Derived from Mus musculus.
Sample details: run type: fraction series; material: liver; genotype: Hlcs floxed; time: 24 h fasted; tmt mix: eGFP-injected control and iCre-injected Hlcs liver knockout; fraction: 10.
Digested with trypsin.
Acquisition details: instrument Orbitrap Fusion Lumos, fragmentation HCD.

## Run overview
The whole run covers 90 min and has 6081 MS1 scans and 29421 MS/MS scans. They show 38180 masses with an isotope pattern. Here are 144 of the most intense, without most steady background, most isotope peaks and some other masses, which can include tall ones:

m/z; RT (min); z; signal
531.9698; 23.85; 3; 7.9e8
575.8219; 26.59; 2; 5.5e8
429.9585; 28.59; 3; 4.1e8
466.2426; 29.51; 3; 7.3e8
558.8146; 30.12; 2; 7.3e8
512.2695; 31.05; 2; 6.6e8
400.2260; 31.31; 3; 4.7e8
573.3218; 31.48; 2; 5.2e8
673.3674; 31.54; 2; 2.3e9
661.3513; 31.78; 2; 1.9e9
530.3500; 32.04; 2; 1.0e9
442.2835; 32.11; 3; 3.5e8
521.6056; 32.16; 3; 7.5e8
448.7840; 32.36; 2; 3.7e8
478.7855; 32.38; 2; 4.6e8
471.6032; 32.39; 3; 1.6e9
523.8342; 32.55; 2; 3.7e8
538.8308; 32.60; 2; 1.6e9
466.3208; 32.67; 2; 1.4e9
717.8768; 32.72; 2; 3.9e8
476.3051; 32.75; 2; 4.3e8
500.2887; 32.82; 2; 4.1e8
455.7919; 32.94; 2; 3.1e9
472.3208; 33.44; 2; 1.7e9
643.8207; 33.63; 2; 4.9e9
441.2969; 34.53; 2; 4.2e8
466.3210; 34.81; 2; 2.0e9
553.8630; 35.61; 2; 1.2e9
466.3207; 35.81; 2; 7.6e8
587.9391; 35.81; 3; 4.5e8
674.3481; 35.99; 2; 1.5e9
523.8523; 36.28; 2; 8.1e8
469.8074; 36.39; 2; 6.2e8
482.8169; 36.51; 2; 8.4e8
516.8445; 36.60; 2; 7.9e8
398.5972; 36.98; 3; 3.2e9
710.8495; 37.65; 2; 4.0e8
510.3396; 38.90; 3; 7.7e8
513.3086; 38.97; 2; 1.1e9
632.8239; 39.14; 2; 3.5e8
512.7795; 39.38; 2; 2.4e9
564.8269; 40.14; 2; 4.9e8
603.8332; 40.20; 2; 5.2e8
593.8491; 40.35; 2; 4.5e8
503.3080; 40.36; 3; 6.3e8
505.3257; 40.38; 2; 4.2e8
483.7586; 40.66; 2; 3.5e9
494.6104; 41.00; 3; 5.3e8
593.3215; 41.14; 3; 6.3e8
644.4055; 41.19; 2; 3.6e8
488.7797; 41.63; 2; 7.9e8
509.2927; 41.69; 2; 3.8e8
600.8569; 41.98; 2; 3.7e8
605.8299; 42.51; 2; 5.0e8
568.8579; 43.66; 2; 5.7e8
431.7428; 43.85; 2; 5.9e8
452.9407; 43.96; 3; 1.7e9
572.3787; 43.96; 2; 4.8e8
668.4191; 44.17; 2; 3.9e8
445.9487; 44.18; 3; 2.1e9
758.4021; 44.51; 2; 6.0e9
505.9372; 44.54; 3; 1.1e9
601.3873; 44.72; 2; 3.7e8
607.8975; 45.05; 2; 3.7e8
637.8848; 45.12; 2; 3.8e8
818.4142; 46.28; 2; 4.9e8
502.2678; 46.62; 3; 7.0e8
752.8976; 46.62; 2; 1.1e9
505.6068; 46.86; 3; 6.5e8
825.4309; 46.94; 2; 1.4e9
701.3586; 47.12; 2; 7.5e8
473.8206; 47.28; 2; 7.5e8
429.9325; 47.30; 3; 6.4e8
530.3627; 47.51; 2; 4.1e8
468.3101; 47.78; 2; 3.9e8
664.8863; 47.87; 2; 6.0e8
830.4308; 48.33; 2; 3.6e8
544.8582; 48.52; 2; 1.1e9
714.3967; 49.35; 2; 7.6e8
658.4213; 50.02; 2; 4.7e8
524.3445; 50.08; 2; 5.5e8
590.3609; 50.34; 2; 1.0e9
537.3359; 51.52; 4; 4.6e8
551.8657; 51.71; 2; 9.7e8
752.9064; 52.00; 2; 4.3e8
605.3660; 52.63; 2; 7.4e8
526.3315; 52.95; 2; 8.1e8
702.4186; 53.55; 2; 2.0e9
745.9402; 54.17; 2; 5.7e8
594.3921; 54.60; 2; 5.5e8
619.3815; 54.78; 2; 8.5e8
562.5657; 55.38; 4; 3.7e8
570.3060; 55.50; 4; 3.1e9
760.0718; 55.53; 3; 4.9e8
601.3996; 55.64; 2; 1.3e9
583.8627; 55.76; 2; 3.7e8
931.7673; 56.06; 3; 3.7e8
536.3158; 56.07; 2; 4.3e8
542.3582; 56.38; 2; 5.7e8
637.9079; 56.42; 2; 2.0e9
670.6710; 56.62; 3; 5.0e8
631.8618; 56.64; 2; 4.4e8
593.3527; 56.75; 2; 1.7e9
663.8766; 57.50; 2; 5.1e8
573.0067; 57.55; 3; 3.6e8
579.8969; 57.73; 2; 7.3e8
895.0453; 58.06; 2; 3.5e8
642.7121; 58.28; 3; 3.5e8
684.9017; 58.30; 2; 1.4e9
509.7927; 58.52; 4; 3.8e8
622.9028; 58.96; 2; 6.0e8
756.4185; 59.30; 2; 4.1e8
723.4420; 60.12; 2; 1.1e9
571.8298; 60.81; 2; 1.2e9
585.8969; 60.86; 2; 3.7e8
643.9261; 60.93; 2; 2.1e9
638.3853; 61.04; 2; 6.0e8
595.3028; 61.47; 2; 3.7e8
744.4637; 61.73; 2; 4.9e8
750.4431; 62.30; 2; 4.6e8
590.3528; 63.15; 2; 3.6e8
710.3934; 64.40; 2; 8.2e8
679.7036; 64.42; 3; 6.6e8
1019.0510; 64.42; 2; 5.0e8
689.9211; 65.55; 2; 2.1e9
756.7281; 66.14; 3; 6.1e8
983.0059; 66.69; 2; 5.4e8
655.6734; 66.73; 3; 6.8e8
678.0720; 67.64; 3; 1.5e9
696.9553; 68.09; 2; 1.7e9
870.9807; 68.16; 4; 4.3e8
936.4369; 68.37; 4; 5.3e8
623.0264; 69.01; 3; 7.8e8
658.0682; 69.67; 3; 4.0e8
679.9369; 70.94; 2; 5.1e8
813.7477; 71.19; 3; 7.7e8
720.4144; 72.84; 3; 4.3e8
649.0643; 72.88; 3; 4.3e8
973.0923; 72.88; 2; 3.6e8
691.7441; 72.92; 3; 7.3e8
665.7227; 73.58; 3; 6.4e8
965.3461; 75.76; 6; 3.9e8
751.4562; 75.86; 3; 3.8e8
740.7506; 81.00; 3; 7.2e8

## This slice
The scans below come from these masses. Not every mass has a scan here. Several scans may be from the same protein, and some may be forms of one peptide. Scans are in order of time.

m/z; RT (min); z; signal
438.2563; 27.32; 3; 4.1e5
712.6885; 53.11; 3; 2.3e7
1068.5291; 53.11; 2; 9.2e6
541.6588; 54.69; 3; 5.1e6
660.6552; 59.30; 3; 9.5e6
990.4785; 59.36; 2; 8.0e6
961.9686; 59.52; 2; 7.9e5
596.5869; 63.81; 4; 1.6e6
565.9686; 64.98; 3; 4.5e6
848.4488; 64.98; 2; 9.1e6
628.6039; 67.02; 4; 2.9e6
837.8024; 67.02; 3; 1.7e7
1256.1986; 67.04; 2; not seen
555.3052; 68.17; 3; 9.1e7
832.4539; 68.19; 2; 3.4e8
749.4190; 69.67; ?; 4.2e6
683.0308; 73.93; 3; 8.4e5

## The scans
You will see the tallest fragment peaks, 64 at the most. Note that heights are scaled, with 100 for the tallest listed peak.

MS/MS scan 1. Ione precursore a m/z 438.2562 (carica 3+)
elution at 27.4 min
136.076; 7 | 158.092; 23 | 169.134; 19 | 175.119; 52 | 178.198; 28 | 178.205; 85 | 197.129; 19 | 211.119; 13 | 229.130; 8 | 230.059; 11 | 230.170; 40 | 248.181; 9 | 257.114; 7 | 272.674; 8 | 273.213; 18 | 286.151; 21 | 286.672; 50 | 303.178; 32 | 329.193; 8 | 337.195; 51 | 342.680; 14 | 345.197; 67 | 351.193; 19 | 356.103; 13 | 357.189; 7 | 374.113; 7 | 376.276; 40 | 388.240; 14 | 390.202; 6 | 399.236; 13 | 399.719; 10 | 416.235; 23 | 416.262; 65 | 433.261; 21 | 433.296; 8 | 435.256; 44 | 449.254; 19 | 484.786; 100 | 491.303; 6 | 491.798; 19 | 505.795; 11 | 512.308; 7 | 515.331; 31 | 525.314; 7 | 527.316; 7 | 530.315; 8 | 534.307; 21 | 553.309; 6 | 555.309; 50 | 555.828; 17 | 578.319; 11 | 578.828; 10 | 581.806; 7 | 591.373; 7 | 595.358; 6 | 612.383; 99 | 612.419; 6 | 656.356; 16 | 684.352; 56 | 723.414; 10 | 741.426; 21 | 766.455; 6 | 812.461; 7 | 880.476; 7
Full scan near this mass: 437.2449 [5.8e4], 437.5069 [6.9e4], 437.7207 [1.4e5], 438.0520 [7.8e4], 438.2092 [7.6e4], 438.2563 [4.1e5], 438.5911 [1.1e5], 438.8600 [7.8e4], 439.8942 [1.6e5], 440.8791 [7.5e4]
Match: (+229.16)-DAREPVIGAR [99%]
From: Chitinase domain-containing protein 1 (Chid1, Q922Q9)
Assigned peaks: 158.092 = y1-NH3+ | 169.134 = PV-CO internal | 175.119 = y1+ | 197.129 = PV internal | 229.130 = y2-NH3+ | 230.170 = intact tag | 286.151 = y3-NH3+ | 286.672 = b3++ | 303.178 = y3+ | 342.680 = b4-NH3++ | 345.197 = b1+ | 351.193 = b4++ | 357.189 = ARE internal | 388.240 = a2+ | 399.236 = y4-NH3+ | 399.719 = b5++ | 416.235 = b2+ | 416.262 = y4+ | 449.254 = b6++ | 484.786 = y9++ | 505.795 = b7++ | 515.331 = y5+ | 534.307 = b8++ | 555.309 = b3-NH3+ | 595.358 = y6-NH3+ | 612.383 = y6+ | 684.352 = b4-NH3+ | 723.414 = y7-H2O+ | 741.426 = y7+ | 880.476 = b6-NH3+

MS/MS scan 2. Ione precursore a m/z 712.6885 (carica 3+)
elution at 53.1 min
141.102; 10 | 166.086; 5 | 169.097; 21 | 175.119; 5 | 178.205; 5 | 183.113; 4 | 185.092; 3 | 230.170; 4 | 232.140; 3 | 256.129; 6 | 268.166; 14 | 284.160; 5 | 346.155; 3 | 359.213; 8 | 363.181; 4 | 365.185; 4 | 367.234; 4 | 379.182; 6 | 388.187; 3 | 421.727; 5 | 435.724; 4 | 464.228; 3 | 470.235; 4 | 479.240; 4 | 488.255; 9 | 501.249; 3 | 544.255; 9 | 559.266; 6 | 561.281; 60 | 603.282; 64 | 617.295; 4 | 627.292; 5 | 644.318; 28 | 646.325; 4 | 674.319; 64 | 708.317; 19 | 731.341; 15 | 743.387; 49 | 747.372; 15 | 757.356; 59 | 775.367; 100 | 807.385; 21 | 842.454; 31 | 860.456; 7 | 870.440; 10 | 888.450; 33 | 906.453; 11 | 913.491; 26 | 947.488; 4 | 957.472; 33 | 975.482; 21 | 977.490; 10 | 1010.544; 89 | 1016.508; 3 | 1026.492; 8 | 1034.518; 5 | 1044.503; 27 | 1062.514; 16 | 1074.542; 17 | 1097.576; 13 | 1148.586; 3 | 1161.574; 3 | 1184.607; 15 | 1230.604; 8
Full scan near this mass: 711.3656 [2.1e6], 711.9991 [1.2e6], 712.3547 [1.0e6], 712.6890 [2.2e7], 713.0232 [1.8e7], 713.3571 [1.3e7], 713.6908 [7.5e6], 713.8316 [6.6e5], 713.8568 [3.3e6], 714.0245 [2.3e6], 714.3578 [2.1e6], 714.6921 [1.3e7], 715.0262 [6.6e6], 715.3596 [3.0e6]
Match: (+229.16)-EEDATLSSPAVVM(+15.99)PTMGR [99%]
From: Methylmalonate-semialdehyde/malonate-semialdehyde dehydrogenase [acylating], mitochondrial (Aldh6a1, Q9EQ20)
Assigned peaks: 141.102 = PA-CO internal | 169.097 = PA internal | 175.119 = y1+ | 185.092 = SP internal | 230.170 = intact tag | 232.140 = y2+ | 256.129 = SPA internal | 268.166 = PAV internal | 346.155 = y3-NH3+ | 359.213 = b1+ | 363.181 = y3+ | 367.234 = PAVV internal | 464.228 = y4+ | 488.255 = b2+ | 544.255 = y5-NH3+ | 561.281 = y5+ | 603.282 = b3+ | 644.318 = y6-CH4SO+ | 646.325 = a4+ | 674.319 = b4+ | 708.317 = y6+ | 743.387 = y7-CH4SO+ | 747.372 = a5+ | 757.356 = b5-H2O+ | 775.367 = b5+ | 807.385 = y7+ | 842.454 = y8-CH4SO+ | 860.456 = a6+ | 870.440 = b6-H2O+ | 888.450 = b6+ | 906.453 = y8+ | 913.491 = y9-CH4SO+ | 947.488 = a7+ | 957.472 = b7-H2O+ | 975.482 = b7+ | 977.490 = y9+ | 1010.544 = y10-CH4SO+ | 1034.518 = a8+ | 1044.503 = b8-H2O+ | 1062.514 = b8+ | 1074.542 = y10+ | 1097.576 = y11-CH4SO+ | 1161.574 = y11+ | 1184.607 = y12-CH4SO+ | 1230.604 = b10+

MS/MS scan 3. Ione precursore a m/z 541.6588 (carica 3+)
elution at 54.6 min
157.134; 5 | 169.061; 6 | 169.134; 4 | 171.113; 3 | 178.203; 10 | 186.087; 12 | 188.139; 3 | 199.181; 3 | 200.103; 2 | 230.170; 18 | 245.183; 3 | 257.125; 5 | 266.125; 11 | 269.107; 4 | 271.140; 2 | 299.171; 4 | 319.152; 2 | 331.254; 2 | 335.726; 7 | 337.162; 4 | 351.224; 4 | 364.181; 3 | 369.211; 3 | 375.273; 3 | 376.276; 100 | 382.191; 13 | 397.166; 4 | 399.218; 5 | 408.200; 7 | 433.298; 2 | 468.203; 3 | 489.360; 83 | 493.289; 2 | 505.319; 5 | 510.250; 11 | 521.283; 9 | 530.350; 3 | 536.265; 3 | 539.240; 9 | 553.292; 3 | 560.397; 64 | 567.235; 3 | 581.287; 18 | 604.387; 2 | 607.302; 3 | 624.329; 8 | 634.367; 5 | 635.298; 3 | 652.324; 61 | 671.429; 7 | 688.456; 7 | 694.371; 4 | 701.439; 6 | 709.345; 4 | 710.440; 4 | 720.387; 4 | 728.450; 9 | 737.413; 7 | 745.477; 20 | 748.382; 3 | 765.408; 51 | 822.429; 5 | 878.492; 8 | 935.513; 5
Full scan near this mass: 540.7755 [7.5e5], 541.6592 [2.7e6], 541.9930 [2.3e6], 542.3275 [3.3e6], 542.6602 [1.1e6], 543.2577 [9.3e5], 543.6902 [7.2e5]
Match: LMHQAALLGQALK(+229.16) [99%]
From: Thioredoxin reductase 1, cytoplasmic (Txnrd1, Q9JMH6)
Assigned peaks: 171.113 = LG internal | 186.087 = GQ internal | 200.103 = QA internal | 230.170 = intact tag | 245.183 = y2++ | 257.125 = GQA internal | 266.125 = HQ internal | 269.107 = MH internal | 271.140 = QAA internal | 299.171 = LGQ internal | 337.162 = HQA internal | 364.181 = b3-H2O+ | 376.276 = y1+ | 382.191 = b3+ | 397.166 = MHQ internal | 408.200 = HQAA internal | 468.203 = MHQA internal | 489.360 = y2+ | 510.250 = b4+ | 553.292 = a5+ | 560.397 = y3+ | 581.287 = b5+ | 624.329 = a6+ | 635.298 = b6-NH3+ | 652.324 = b6+ | 671.429 = y4-NH3+ | 688.456 = y4+ | 728.450 = y5-NH3+ | 737.413 = a7+ | 745.477 = y5+ | 748.382 = b7-NH3+ | 765.408 = b7+ | 878.492 = b8+ | 935.513 = b9+

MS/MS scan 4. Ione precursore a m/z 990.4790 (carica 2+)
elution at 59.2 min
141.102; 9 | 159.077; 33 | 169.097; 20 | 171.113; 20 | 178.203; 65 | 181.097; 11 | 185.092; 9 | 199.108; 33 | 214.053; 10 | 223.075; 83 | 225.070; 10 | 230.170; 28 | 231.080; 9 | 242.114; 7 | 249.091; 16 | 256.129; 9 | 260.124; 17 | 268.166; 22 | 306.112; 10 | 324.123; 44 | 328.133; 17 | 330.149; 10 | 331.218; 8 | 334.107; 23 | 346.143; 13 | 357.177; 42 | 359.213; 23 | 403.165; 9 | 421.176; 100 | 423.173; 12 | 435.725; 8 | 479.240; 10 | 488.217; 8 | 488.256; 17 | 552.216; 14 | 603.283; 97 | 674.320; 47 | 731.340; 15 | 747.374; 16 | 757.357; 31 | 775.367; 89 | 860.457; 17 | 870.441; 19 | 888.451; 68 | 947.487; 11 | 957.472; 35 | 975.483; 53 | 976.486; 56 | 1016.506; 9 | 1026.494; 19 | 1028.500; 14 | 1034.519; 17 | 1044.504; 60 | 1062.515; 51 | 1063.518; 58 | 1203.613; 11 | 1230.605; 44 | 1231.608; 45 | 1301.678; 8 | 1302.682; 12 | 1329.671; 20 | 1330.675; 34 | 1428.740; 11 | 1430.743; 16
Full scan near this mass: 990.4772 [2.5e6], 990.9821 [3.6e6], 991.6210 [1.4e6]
Against scan 2, the neutral mass is about 156.10 Da lighter. The peaks in common include scan 2's b2+, b3+, b4+, b5+, b6+, b7+, b8+ and b10+. Moved by the same mass: that scan's y6+ to 552.216 (y5+ here).
Match: (+229.16)-EEDATLSSPAVVMPTM(+15.99)G [99%]
From: Methylmalonate-semialdehyde/malonate-semialdehyde dehydrogenase [acylating], mitochondrial (Aldh6a1, Q9EQ20)
Assigned peaks: 141.102 = PA-CO internal | 159.077 = y2-CH4SO+ | 169.097 = PA internal | 171.113 = AV internal | 181.097 = PT-H2O internal | 185.092 = SP internal | 199.108 = PT internal | 223.075 = y2+ | 230.170 = intact tag | 231.080 = TM(+15.99)-H2O internal | 249.091 = TM(+15.99) internal | 256.129 = SPA internal | 260.124 = y3-CH4SO+ | 268.166 = PAV internal | 306.112 = y3-H2O+ | 324.123 = y3+ | 328.133 = PTM(+15.99)-H2O internal | 330.149 = MPT internal | 331.218 = a1+ | 346.143 = PTM(+15.99) internal | 357.177 = y4-CH4SO+ | 359.213 = b1+ | 403.165 = y4-H2O+ | 421.176 = y4+ | 488.217 = y5-CH4SO+ | 488.256 = b2+ | 552.216 = y5+ | 603.283 = b3+ | 674.320 = b4+ | 747.374 = a5+ | 757.357 = b5-H2O+ | 775.367 = b5+ | 860.457 = a6+ | 870.441 = b6-H2O+ | 888.451 = b6+ | 947.487 = a7+ | 957.472 = b7-H2O+ | 975.483 = b7+ | 976.486 = b7+ 13C | 1034.519 = a8+ | 1044.504 = b8-H2O+ | 1062.515 = b8+ | 1063.518 = b8+ 13C | 1230.605 = b10+ | 1231.608 = b10+ 13C | 1301.678 = a11+ | 1302.682 = a11+ 13C | 1329.671 = b11+ | 1428.740 = b12+

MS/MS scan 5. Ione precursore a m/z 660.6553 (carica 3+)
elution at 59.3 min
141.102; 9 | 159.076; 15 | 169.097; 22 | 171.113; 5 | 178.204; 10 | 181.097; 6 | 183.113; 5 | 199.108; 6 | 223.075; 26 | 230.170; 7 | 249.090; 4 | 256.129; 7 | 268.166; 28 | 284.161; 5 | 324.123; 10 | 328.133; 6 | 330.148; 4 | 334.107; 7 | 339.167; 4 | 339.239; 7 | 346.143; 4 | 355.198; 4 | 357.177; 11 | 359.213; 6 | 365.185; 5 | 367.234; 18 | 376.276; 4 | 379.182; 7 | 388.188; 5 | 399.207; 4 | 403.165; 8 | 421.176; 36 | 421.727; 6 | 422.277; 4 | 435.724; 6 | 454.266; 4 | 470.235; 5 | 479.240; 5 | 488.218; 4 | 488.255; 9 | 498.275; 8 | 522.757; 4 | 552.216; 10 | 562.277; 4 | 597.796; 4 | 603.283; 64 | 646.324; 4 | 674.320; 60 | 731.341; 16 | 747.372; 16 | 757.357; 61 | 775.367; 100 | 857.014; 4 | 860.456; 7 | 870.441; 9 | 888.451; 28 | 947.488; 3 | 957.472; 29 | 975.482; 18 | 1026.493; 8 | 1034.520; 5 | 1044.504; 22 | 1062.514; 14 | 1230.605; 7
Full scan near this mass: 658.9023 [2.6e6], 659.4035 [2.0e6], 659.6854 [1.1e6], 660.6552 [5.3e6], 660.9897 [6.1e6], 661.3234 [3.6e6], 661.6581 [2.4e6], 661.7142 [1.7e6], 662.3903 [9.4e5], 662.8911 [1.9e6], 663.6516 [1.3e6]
Same neutral mass as scan 4, in a different charge state and at about the same time. The peaks in common include scan 4's b6+, b7+, b8+, b10+, y2+, y3+, y4+ and y5+.
Match: (+229.16)-EEDATLSSPAVVMPTM(+15.99)G [99%]
From: Methylmalonate-semialdehyde/malonate-semialdehyde dehydrogenase [acylating], mitochondrial (Aldh6a1, Q9EQ20)
Assigned peaks: 141.102 = PA-CO internal | 159.076 = y2-CH4SO+ | 169.097 = PA internal | 171.113 = AV internal | 181.097 = PT-H2O internal | 199.108 = PT internal | 223.075 = y2+ | 230.170 = intact tag | 249.090 = TM(+15.99) internal | 256.129 = SPA internal | 268.166 = PAV internal | 324.123 = y3+ | 328.133 = PTM(+15.99)-H2O internal | 330.148 = MPT internal | 346.143 = PTM(+15.99) internal | 355.198 = SPAV internal | 357.177 = y4-CH4SO+ | 359.213 = b1+ | 367.234 = PAVV internal | 403.165 = y4-H2O+ | 421.176 = y4+ | 488.218 = y5-CH4SO+ | 488.255 = b2+ | 498.275 = PAVVM internal | 552.216 = y5+ | 603.283 = b3+ | 646.324 = a4+ | 674.320 = b4+ | 747.372 = a5+ | 757.357 = b5-H2O+ | 775.367 = b5+ | 860.456 = a6+ | 870.441 = b6-H2O+ | 888.451 = b6+ | 947.488 = a7+ | 957.472 = b7-H2O+ | 975.482 = b7+ | 1034.520 = a8+ | 1044.504 = b8-H2O+ | 1062.514 = b8+ | 1230.605 = b10+

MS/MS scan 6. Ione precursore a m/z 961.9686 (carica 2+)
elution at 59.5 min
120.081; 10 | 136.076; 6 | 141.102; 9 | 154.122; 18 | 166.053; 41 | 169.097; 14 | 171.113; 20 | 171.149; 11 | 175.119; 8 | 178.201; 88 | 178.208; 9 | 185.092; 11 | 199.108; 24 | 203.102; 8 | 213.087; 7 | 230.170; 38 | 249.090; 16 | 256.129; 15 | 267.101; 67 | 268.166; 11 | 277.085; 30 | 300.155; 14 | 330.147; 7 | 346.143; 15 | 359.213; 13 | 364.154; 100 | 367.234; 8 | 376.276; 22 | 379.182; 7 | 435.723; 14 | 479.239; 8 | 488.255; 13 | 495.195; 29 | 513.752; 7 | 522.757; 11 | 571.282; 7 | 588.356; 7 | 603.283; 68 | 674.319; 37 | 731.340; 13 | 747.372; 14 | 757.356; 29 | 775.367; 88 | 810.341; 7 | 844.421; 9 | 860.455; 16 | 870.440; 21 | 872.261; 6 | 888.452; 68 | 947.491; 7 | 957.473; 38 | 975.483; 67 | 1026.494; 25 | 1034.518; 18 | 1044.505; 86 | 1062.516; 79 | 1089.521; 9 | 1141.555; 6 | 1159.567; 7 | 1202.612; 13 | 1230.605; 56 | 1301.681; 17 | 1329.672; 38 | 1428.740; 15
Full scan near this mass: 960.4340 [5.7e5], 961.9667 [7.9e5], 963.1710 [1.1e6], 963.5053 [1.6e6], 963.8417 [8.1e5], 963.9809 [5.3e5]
Relative to scan 4, this peptide measures about 57.02 Da lighter. The peaks in common include that scan's b4+, b5+, b6+, b7+, b8+, b10+, b11+ and b12+. Moved by the same mass: that scan's y2+ to 166.053 (y1+ here), y3+ to 267.101 (y2+ here), y4+ to 364.154 (y3+ here), y5+ to 495.195 (y4+ here).
Match: (+229.16)-EEDATLSSPAVVMPTM(+15.99) [99%]
From: Methylmalonate-semialdehyde/malonate-semialdehyde dehydrogenase [acylating], mitochondrial (Aldh6a1, Q9EQ20)
Assigned peaks: 141.102 = PA-CO internal | 166.053 = y1+ | 169.097 = PA internal | 171.113 = AV internal | 185.092 = SP internal | 199.108 = PT internal | 203.102 = y2-CH4SO+ | 230.170 = intact tag | 249.090 = y2-H2O+ | 256.129 = SPA internal | 267.101 = y2+ | 268.166 = PAV internal | 300.155 = y3-CH4SO+ | 330.147 = MPT internal | 346.143 = y3-H2O+ | 359.213 = b1+ | 364.154 = y3+ | 367.234 = PAVV internal | 488.255 = b2+ | 495.195 = y4+ | 603.283 = b3+ | 674.319 = b4+ | 747.372 = a5+ | 757.356 = b5-H2O+ | 775.367 = b5+ | 860.455 = a6+ | 870.440 = b6-H2O+ | 888.452 = b6+ | 947.491 = a7+ | 957.473 = b7-H2O+ | 975.483 = b7+ | 1034.518 = a8+ | 1044.505 = b8-H2O+ | 1062.516 = b8+ | 1141.555 = b9-H2O+ | 1159.567 = b9+ | 1202.612 = a10+ | 1230.605 = b10+ | 1301.681 = a11+ | 1329.672 = b11+ | 1428.740 = b12+

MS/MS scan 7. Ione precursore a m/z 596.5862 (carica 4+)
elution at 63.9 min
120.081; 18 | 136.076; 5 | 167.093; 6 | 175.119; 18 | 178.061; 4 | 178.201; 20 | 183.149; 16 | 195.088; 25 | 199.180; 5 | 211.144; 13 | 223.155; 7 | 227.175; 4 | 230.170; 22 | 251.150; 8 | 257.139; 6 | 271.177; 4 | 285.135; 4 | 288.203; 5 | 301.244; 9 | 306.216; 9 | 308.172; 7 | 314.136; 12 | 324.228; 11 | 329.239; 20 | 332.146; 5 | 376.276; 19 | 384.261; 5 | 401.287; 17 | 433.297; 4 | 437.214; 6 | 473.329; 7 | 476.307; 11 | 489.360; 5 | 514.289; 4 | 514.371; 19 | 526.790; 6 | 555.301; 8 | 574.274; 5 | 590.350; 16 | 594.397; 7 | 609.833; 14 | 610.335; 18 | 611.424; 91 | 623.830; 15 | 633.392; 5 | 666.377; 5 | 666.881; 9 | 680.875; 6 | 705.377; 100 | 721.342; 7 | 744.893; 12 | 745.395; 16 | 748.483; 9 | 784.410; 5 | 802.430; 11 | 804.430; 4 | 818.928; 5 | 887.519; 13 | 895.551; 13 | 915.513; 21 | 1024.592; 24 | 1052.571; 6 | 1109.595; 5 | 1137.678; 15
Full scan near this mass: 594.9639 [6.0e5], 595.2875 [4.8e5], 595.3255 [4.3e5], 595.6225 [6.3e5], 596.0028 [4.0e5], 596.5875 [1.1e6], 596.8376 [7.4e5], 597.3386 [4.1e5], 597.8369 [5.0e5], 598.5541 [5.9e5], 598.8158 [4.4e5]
Match: (+229.16)-VFNDPIHGHIEFHPLLIR [99%]
From: Deoxynucleoside triphosphate triphosphohydrolase SAMHD1 (Samhd1, Q60710)
Assigned peaks: 120.081 = F immonium | 167.093 = HG-CO internal | 175.119 = y1+ | 183.149 = PI-CO internal | 195.088 = HG internal | 199.180 = LL-CO internal | 211.144 = PI internal | 223.155 = IH-CO internal | 227.175 = LL internal | 230.170 = intact tag | 251.150 = IH internal | 257.139 = FH-CO internal | 271.177 = y2-NH3+ | 285.135 = FH internal | 288.203 = y2+ | 301.244 = a1+ | 306.216 = y5++ | 308.172 = IHG internal | 324.228 = PLL internal | 329.239 = b1+ | 332.146 = HGH internal | 384.261 = y3-NH3+ | 401.287 = y3+ | 437.214 = GHIE internal | 476.307 = b2+ | 514.371 = y4+ | 526.790 = b7++ | 555.301 = b8++ | 590.350 = b3+ | 594.397 = y5-NH3+ | 611.424 = y5+ | 623.830 = b9++ | 666.377 = y11++ | 705.377 = b4+ | 744.893 = b11++ | 745.395 = b11++ 13C | 748.483 = y6+ | 802.430 = b5+ | 887.519 = a6+ | 895.551 = y7+ | 915.513 = b6+ | 1024.592 = y8+ | 1052.571 = b7+ | 1109.595 = b8+ | 1137.678 = y9+

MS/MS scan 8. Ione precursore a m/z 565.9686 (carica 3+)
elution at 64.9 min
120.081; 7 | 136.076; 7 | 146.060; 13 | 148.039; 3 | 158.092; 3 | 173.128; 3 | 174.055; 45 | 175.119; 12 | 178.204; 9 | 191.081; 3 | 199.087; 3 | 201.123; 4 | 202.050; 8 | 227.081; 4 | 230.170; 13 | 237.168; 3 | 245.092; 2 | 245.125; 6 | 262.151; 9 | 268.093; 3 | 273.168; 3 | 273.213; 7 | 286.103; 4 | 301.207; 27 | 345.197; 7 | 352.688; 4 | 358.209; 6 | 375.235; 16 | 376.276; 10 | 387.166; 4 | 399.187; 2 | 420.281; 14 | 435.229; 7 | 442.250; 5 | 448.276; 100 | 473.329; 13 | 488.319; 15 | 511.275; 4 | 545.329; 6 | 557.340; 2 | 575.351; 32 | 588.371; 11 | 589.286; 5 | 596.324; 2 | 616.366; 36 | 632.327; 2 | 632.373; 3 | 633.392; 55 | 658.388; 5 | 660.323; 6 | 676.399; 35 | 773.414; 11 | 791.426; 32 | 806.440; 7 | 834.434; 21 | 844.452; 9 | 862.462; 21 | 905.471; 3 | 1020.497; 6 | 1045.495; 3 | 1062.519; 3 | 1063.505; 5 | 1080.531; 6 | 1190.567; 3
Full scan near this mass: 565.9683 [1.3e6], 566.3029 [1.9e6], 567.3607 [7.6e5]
Match: (+229.16)-AFPAW(+31.99)ADTSILSR [90%]
From: Methylmalonate-semialdehyde/malonate-semialdehyde dehydrogenase [acylating], mitochondrial (Aldh6a1, Q9EQ20)
Assigned peaks: 120.081 = F immonium | 158.092 = y1-NH3+ | 173.128 = SI-CO internal | 175.119 = y1+ | 201.123 = SI internal | 230.170 = intact tag | 245.125 = y2-NH3+ | 262.151 = y2+ | 273.213 = a1+ | 301.207 = b1+ | 358.209 = y3-NH3+ | 375.235 = y3+ | 387.166 = PAW(+31.99) internal | 420.281 = a2+ | 448.276 = b2+ | 488.319 = y4+ | 545.329 = b3+ | 557.340 = y5-H2O+ | 575.351 = y5+ | 588.371 = a4+ | 616.366 = b4+ | 658.388 = y6-H2O+ | 676.399 = y6+ | 773.414 = y7-H2O+ | 791.426 = y7+ | 806.440 = a5+ | 834.434 = b5+ | 844.452 = y8-H2O+ | 862.462 = y8+ | 905.471 = b6+ | 1020.497 = b7+ | 1062.519 = y9-H2O+ | 1063.505 = y9-NH3+ | 1080.531 = y9+ | 1190.567 = b9-H2O+

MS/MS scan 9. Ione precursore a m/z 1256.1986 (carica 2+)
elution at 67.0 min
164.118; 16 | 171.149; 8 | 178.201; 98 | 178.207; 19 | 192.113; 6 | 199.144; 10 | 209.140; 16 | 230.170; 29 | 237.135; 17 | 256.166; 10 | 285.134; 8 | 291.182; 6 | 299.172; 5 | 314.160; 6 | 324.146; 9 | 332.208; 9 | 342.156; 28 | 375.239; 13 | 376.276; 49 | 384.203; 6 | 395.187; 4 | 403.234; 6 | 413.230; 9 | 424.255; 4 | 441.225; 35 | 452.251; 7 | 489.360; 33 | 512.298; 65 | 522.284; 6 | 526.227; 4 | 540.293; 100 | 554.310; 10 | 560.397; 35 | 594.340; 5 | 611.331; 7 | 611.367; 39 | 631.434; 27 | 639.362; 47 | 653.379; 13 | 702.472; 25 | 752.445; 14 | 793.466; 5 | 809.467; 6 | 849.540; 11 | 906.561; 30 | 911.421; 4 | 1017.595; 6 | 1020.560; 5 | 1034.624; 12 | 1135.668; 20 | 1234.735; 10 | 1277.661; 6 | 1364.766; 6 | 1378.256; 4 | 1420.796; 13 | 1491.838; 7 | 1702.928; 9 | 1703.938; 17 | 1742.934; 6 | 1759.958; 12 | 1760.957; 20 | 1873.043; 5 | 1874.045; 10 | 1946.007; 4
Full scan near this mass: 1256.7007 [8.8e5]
Match: VVGFHVLGPNAGEVTQGFAAALK(+229.16) [99%]
From: Thioredoxin reductase 1, cytoplasmic (Txnrd1, Q9JMH6)
Assigned peaks: 171.149 = a2+ | 199.144 = b2+ | 209.140 = HV-CO internal | 230.170 = intact tag | 237.135 = HV internal | 256.166 = b3+ | 285.134 = FH internal | 342.156 = GFH internal | 375.239 = a4+ | 376.276 = y1+ | 384.203 = FHV internal | 403.234 = b4+ | 441.225 = VGFH internal | 489.360 = y2+ | 512.298 = a5+ | 522.284 = b5-H2O+ | 540.293 = b5+ | 560.397 = y3+ | 611.367 = a6+ | 631.434 = y4+ | 639.362 = b6+ | 702.472 = y5+ | 752.445 = b7+ | 809.467 = b8+ | 849.540 = y6+ | 906.561 = y7+ | 1017.595 = y8-NH3+ | 1020.560 = b10+ | 1034.624 = y8+ | 1135.668 = y9+ | 1234.735 = y10+ | 1277.661 = b13+ | 1420.796 = y12+ | 1491.838 = y13+ | 1702.928 = y15+ | 1703.938 = y15+ 13C | 1742.934 = y16-NH3+ | 1759.958 = y16+ | 1760.957 = y16+ 13C | 1873.043 = y17+ | 1874.045 = y17+ 13C

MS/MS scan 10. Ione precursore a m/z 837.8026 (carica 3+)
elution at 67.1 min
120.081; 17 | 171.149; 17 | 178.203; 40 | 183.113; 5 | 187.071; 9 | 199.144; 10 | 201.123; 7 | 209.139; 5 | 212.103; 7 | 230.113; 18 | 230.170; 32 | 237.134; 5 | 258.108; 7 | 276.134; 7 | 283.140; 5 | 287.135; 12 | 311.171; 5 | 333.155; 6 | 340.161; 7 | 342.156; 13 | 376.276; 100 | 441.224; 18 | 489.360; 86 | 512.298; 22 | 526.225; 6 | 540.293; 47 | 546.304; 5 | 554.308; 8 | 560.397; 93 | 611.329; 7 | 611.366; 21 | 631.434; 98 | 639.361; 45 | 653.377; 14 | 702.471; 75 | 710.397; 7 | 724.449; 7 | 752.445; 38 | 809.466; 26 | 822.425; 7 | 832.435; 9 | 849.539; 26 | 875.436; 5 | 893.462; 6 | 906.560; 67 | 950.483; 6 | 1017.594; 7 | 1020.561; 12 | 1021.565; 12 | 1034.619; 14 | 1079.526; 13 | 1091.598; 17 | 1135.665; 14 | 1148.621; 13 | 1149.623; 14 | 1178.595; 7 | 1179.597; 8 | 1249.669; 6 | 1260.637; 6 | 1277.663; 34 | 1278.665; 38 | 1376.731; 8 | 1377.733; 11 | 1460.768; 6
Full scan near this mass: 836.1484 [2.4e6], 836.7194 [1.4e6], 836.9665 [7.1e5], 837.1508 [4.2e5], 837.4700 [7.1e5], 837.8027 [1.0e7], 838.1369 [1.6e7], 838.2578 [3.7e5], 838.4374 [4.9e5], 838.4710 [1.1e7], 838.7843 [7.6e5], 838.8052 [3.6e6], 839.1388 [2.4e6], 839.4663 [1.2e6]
Same neutral mass as scan 9, in a different charge state and at about the same time. Shared peaks include that scan's y2+, y3+, y4+, y5+, y6+, y7+, y8+ and y9+.
Match: VVGFHVLGPNAGEVTQGFAAALK(+229.16) [99%]
From: Thioredoxin reductase 1, cytoplasmic (Txnrd1, Q9JMH6)
Assigned peaks: 120.081 = F immonium | 171.149 = a2+ | 183.113 = VT-H2O internal | 187.071 = GE internal | 199.144 = b2+ | 201.123 = VT internal | 209.139 = HV-CO internal | 212.103 = PN internal | 230.113 = TQ internal | 230.170 = intact tag | 237.134 = HV internal | 258.108 = AGE internal | 276.134 = GFA internal | 283.140 = PNA internal | 287.135 = TQG internal | 333.155 = QGF internal | 340.161 = GPNA internal | 342.156 = GFH internal | 376.276 = y1+ | 441.224 = VGFH internal | 489.360 = y2+ | 512.298 = a5+ | 540.293 = b5+ | 546.304 = b11++ | 560.397 = y3+ | 611.366 = a6+ | 631.434 = y4+ | 639.361 = b6+ | 702.471 = y5+ | 724.449 = a7+ | 752.445 = b7+ | 809.466 = b8+ | 849.539 = y6+ | 906.560 = y7+ | 1017.594 = y8-NH3+ | 1020.561 = b10+ | 1021.565 = b10+ 13C | 1034.619 = y8+ | 1091.598 = b11+ | 1135.665 = y9+ | 1148.621 = b12+ | 1149.623 = b12+ 13C | 1249.669 = a13+ | 1260.637 = b13-NH3+ | 1277.663 = b13+ | 1278.665 = b13+ 13C | 1376.731 = b14+ | 1377.733 = b14+ 13C

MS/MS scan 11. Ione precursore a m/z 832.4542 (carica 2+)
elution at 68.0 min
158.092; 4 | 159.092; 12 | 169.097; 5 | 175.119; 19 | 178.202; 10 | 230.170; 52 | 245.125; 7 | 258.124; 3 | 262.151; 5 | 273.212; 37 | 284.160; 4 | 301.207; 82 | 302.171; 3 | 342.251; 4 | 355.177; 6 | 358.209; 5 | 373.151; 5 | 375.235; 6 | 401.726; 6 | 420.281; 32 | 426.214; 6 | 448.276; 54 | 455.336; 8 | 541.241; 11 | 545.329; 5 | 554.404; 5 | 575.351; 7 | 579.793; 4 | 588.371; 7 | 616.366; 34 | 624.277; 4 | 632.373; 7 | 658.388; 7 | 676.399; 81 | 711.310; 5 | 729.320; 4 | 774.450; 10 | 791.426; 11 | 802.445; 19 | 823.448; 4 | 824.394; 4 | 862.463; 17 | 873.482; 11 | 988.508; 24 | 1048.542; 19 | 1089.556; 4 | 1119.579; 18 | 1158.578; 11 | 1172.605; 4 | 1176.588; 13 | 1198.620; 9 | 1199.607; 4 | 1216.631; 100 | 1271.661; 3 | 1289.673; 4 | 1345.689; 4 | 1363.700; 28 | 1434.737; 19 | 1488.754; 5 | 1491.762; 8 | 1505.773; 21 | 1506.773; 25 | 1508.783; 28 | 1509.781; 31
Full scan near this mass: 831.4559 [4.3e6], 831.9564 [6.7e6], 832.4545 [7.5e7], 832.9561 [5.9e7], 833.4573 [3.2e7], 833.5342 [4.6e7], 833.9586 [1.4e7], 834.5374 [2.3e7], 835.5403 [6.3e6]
Compared with scan 8, the neutral mass is about 31.99 Da lighter. Shared peaks include that scan's b4+, y1+, y2+, y3+, y5+, y6+, y7+ and y8+. Shifted by that mass: scan 8's b5+ to 802.445, b6+ to 873.482, b7+ to 988.508, y9+ to 1048.542.
Match: (+229.16)-AFPAWADTSILSR [99%]
From: Methylmalonate-semialdehyde/malonate-semialdehyde dehydrogenase [acylating], mitochondrial (Aldh6a1, Q9EQ20)
Assigned peaks: 158.092 = y1-NH3+ | 159.092 = W immonium | 169.097 = PA internal | 175.119 = y1+ | 230.170 = intact tag | 245.125 = y2-NH3+ | 258.124 = AW internal | 262.151 = y2+ | 273.212 = a1+ | 284.160 = TSI-H2O internal | 301.207 = b1+ | 302.171 = TSI internal | 355.177 = PAW internal | 358.209 = y3-NH3+ | 373.151 = WAD internal | 375.235 = y3+ | 420.281 = a2+ | 426.214 = PAWA internal | 448.276 = b2+ | 541.241 = PAWAD internal | 545.329 = b3+ | 575.351 = y5+ | 588.371 = a4+ | 616.366 = b4+ | 658.388 = y6-H2O+ | 676.399 = y6+ | 774.450 = a5+ | 791.426 = y7+ | 802.445 = b5+ | 823.448 = parent-H2O++ | 862.463 = y8+ | 873.482 = b6+ | 988.508 = b7+ | 1048.542 = y9+ | 1089.556 = b8+ | 1119.579 = y10+ | 1158.578 = b9-H2O+ | 1176.588 = b9+ | 1198.620 = y11-H2O+ | 1199.607 = y11-NH3+ | 1216.631 = y11+ | 1271.661 = b10-H2O+ | 1289.673 = b10+ | 1345.689 = y12-H2O+ | 1363.700 = y12+

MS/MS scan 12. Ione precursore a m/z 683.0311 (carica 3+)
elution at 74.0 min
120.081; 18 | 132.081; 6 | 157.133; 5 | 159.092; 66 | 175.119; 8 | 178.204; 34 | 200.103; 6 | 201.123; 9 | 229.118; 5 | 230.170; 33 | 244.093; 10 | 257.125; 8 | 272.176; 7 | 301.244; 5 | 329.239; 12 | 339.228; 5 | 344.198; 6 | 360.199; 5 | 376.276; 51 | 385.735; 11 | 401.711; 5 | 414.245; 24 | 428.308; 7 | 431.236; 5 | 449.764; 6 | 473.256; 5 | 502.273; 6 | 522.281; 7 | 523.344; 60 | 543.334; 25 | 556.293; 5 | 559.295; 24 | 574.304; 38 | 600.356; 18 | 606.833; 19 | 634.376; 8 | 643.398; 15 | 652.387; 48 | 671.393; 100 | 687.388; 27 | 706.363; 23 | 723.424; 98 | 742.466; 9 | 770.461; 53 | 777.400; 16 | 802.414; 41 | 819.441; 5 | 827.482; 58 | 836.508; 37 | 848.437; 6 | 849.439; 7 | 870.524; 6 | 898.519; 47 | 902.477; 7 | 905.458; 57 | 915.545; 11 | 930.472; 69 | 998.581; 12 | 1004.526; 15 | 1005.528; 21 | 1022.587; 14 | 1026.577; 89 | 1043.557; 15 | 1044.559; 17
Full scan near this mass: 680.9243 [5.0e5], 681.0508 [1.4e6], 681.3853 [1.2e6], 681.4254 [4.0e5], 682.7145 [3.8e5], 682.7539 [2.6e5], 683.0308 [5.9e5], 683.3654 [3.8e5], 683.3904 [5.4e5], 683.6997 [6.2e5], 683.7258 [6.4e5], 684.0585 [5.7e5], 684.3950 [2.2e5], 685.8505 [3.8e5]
Match: (+229.16)-ENTLN(+0.98)QLVGAAFGAAGQR [99%]
From: Methylmalonate-semialdehyde/malonate-semialdehyde dehydrogenase [acylating], mitochondrial (Aldh6a1, Q9EQ20)
Assigned peaks: 120.081 = F immonium | 175.119 = y1+ | 200.103 = GAA internal | 230.170 = intact tag | 257.125 = AGQ internal | 360.199 = y3+ | 431.236 = y4+ | 473.256 = b2+ | 502.273 = y5+ | 556.293 = b3-H2O+ | 559.295 = y6+ | 574.304 = b3+ | 687.388 = b4+ | 706.363 = y7+ | 777.400 = y8+ | 802.414 = b5+ | 848.437 = y9+ | 849.439 = y9+ 13C | 902.477 = a6+ | 905.458 = y10+ | 930.472 = b6+ | 1004.526 = y11+ | 1043.557 = b7+ | 1044.559 = b7+ 13C

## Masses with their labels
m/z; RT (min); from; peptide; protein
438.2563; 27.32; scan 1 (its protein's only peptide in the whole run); (+229.16)-DAREPVIGAR; Chid1 (rests on one peptide)
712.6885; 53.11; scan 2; (+229.16)-EEDATLSSPAVVM(+15.99)PTMGR; Aldh6a1
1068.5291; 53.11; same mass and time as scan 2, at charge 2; (+229.16)-EEDATLSSPAVVM(+15.99)PTMGR; Aldh6a1
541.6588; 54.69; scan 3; LMHQAALLGQALK(+229.16); Txnrd1
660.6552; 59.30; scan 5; (+229.16)-EEDATLSSPAVVMPTM(+15.99)G; Aldh6a1
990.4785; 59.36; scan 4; (+229.16)-EEDATLSSPAVVMPTM(+15.99)G; Aldh6a1
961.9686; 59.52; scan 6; (+229.16)-EEDATLSSPAVVMPTM(+15.99); Aldh6a1
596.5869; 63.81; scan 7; (+229.16)-VFNDPIHGHIEFHPLLIR; Samhd1
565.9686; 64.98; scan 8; (+229.16)-AFPAW(+31.99)ADTSILSR; Aldh6a1
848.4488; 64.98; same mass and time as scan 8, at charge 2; (+229.16)-AFPAW(+31.99)ADTSILSR; Aldh6a1
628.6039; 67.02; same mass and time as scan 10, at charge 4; VVGFHVLGPNAGEVTQGFAAALK(+229.16); Txnrd1
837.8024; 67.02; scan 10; VVGFHVLGPNAGEVTQGFAAALK(+229.16); Txnrd1
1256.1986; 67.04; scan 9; VVGFHVLGPNAGEVTQGFAAALK(+229.16); Txnrd1
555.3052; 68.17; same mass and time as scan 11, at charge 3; (+229.16)-AFPAWADTSILSR; Aldh6a1
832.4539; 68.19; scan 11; (+229.16)-AFPAWADTSILSR; Aldh6a1
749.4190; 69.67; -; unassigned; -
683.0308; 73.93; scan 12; (+229.16)-ENTLN(+0.98)QLVGAAFGAAGQR; Aldh6a1

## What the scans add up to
- Scans 2, 4, 5, 6, 8, 11 and 12: 5 peptides of Methylmalonate-semialdehyde/malonate-semialdehyde dehydrogenase [acylating], mitochondrial (Aldh6a1, Q9EQ20). These scans cover residues 89-101, 299-316 and 518-535 of its 535 residues.
- Scans 3, 9 and 10: 2 peptides of Thioredoxin reductase 1, cytoplasmic (Txnrd1, Q9JMH6). These scans cover residues 183-195 and 549-571 of its 613 residues.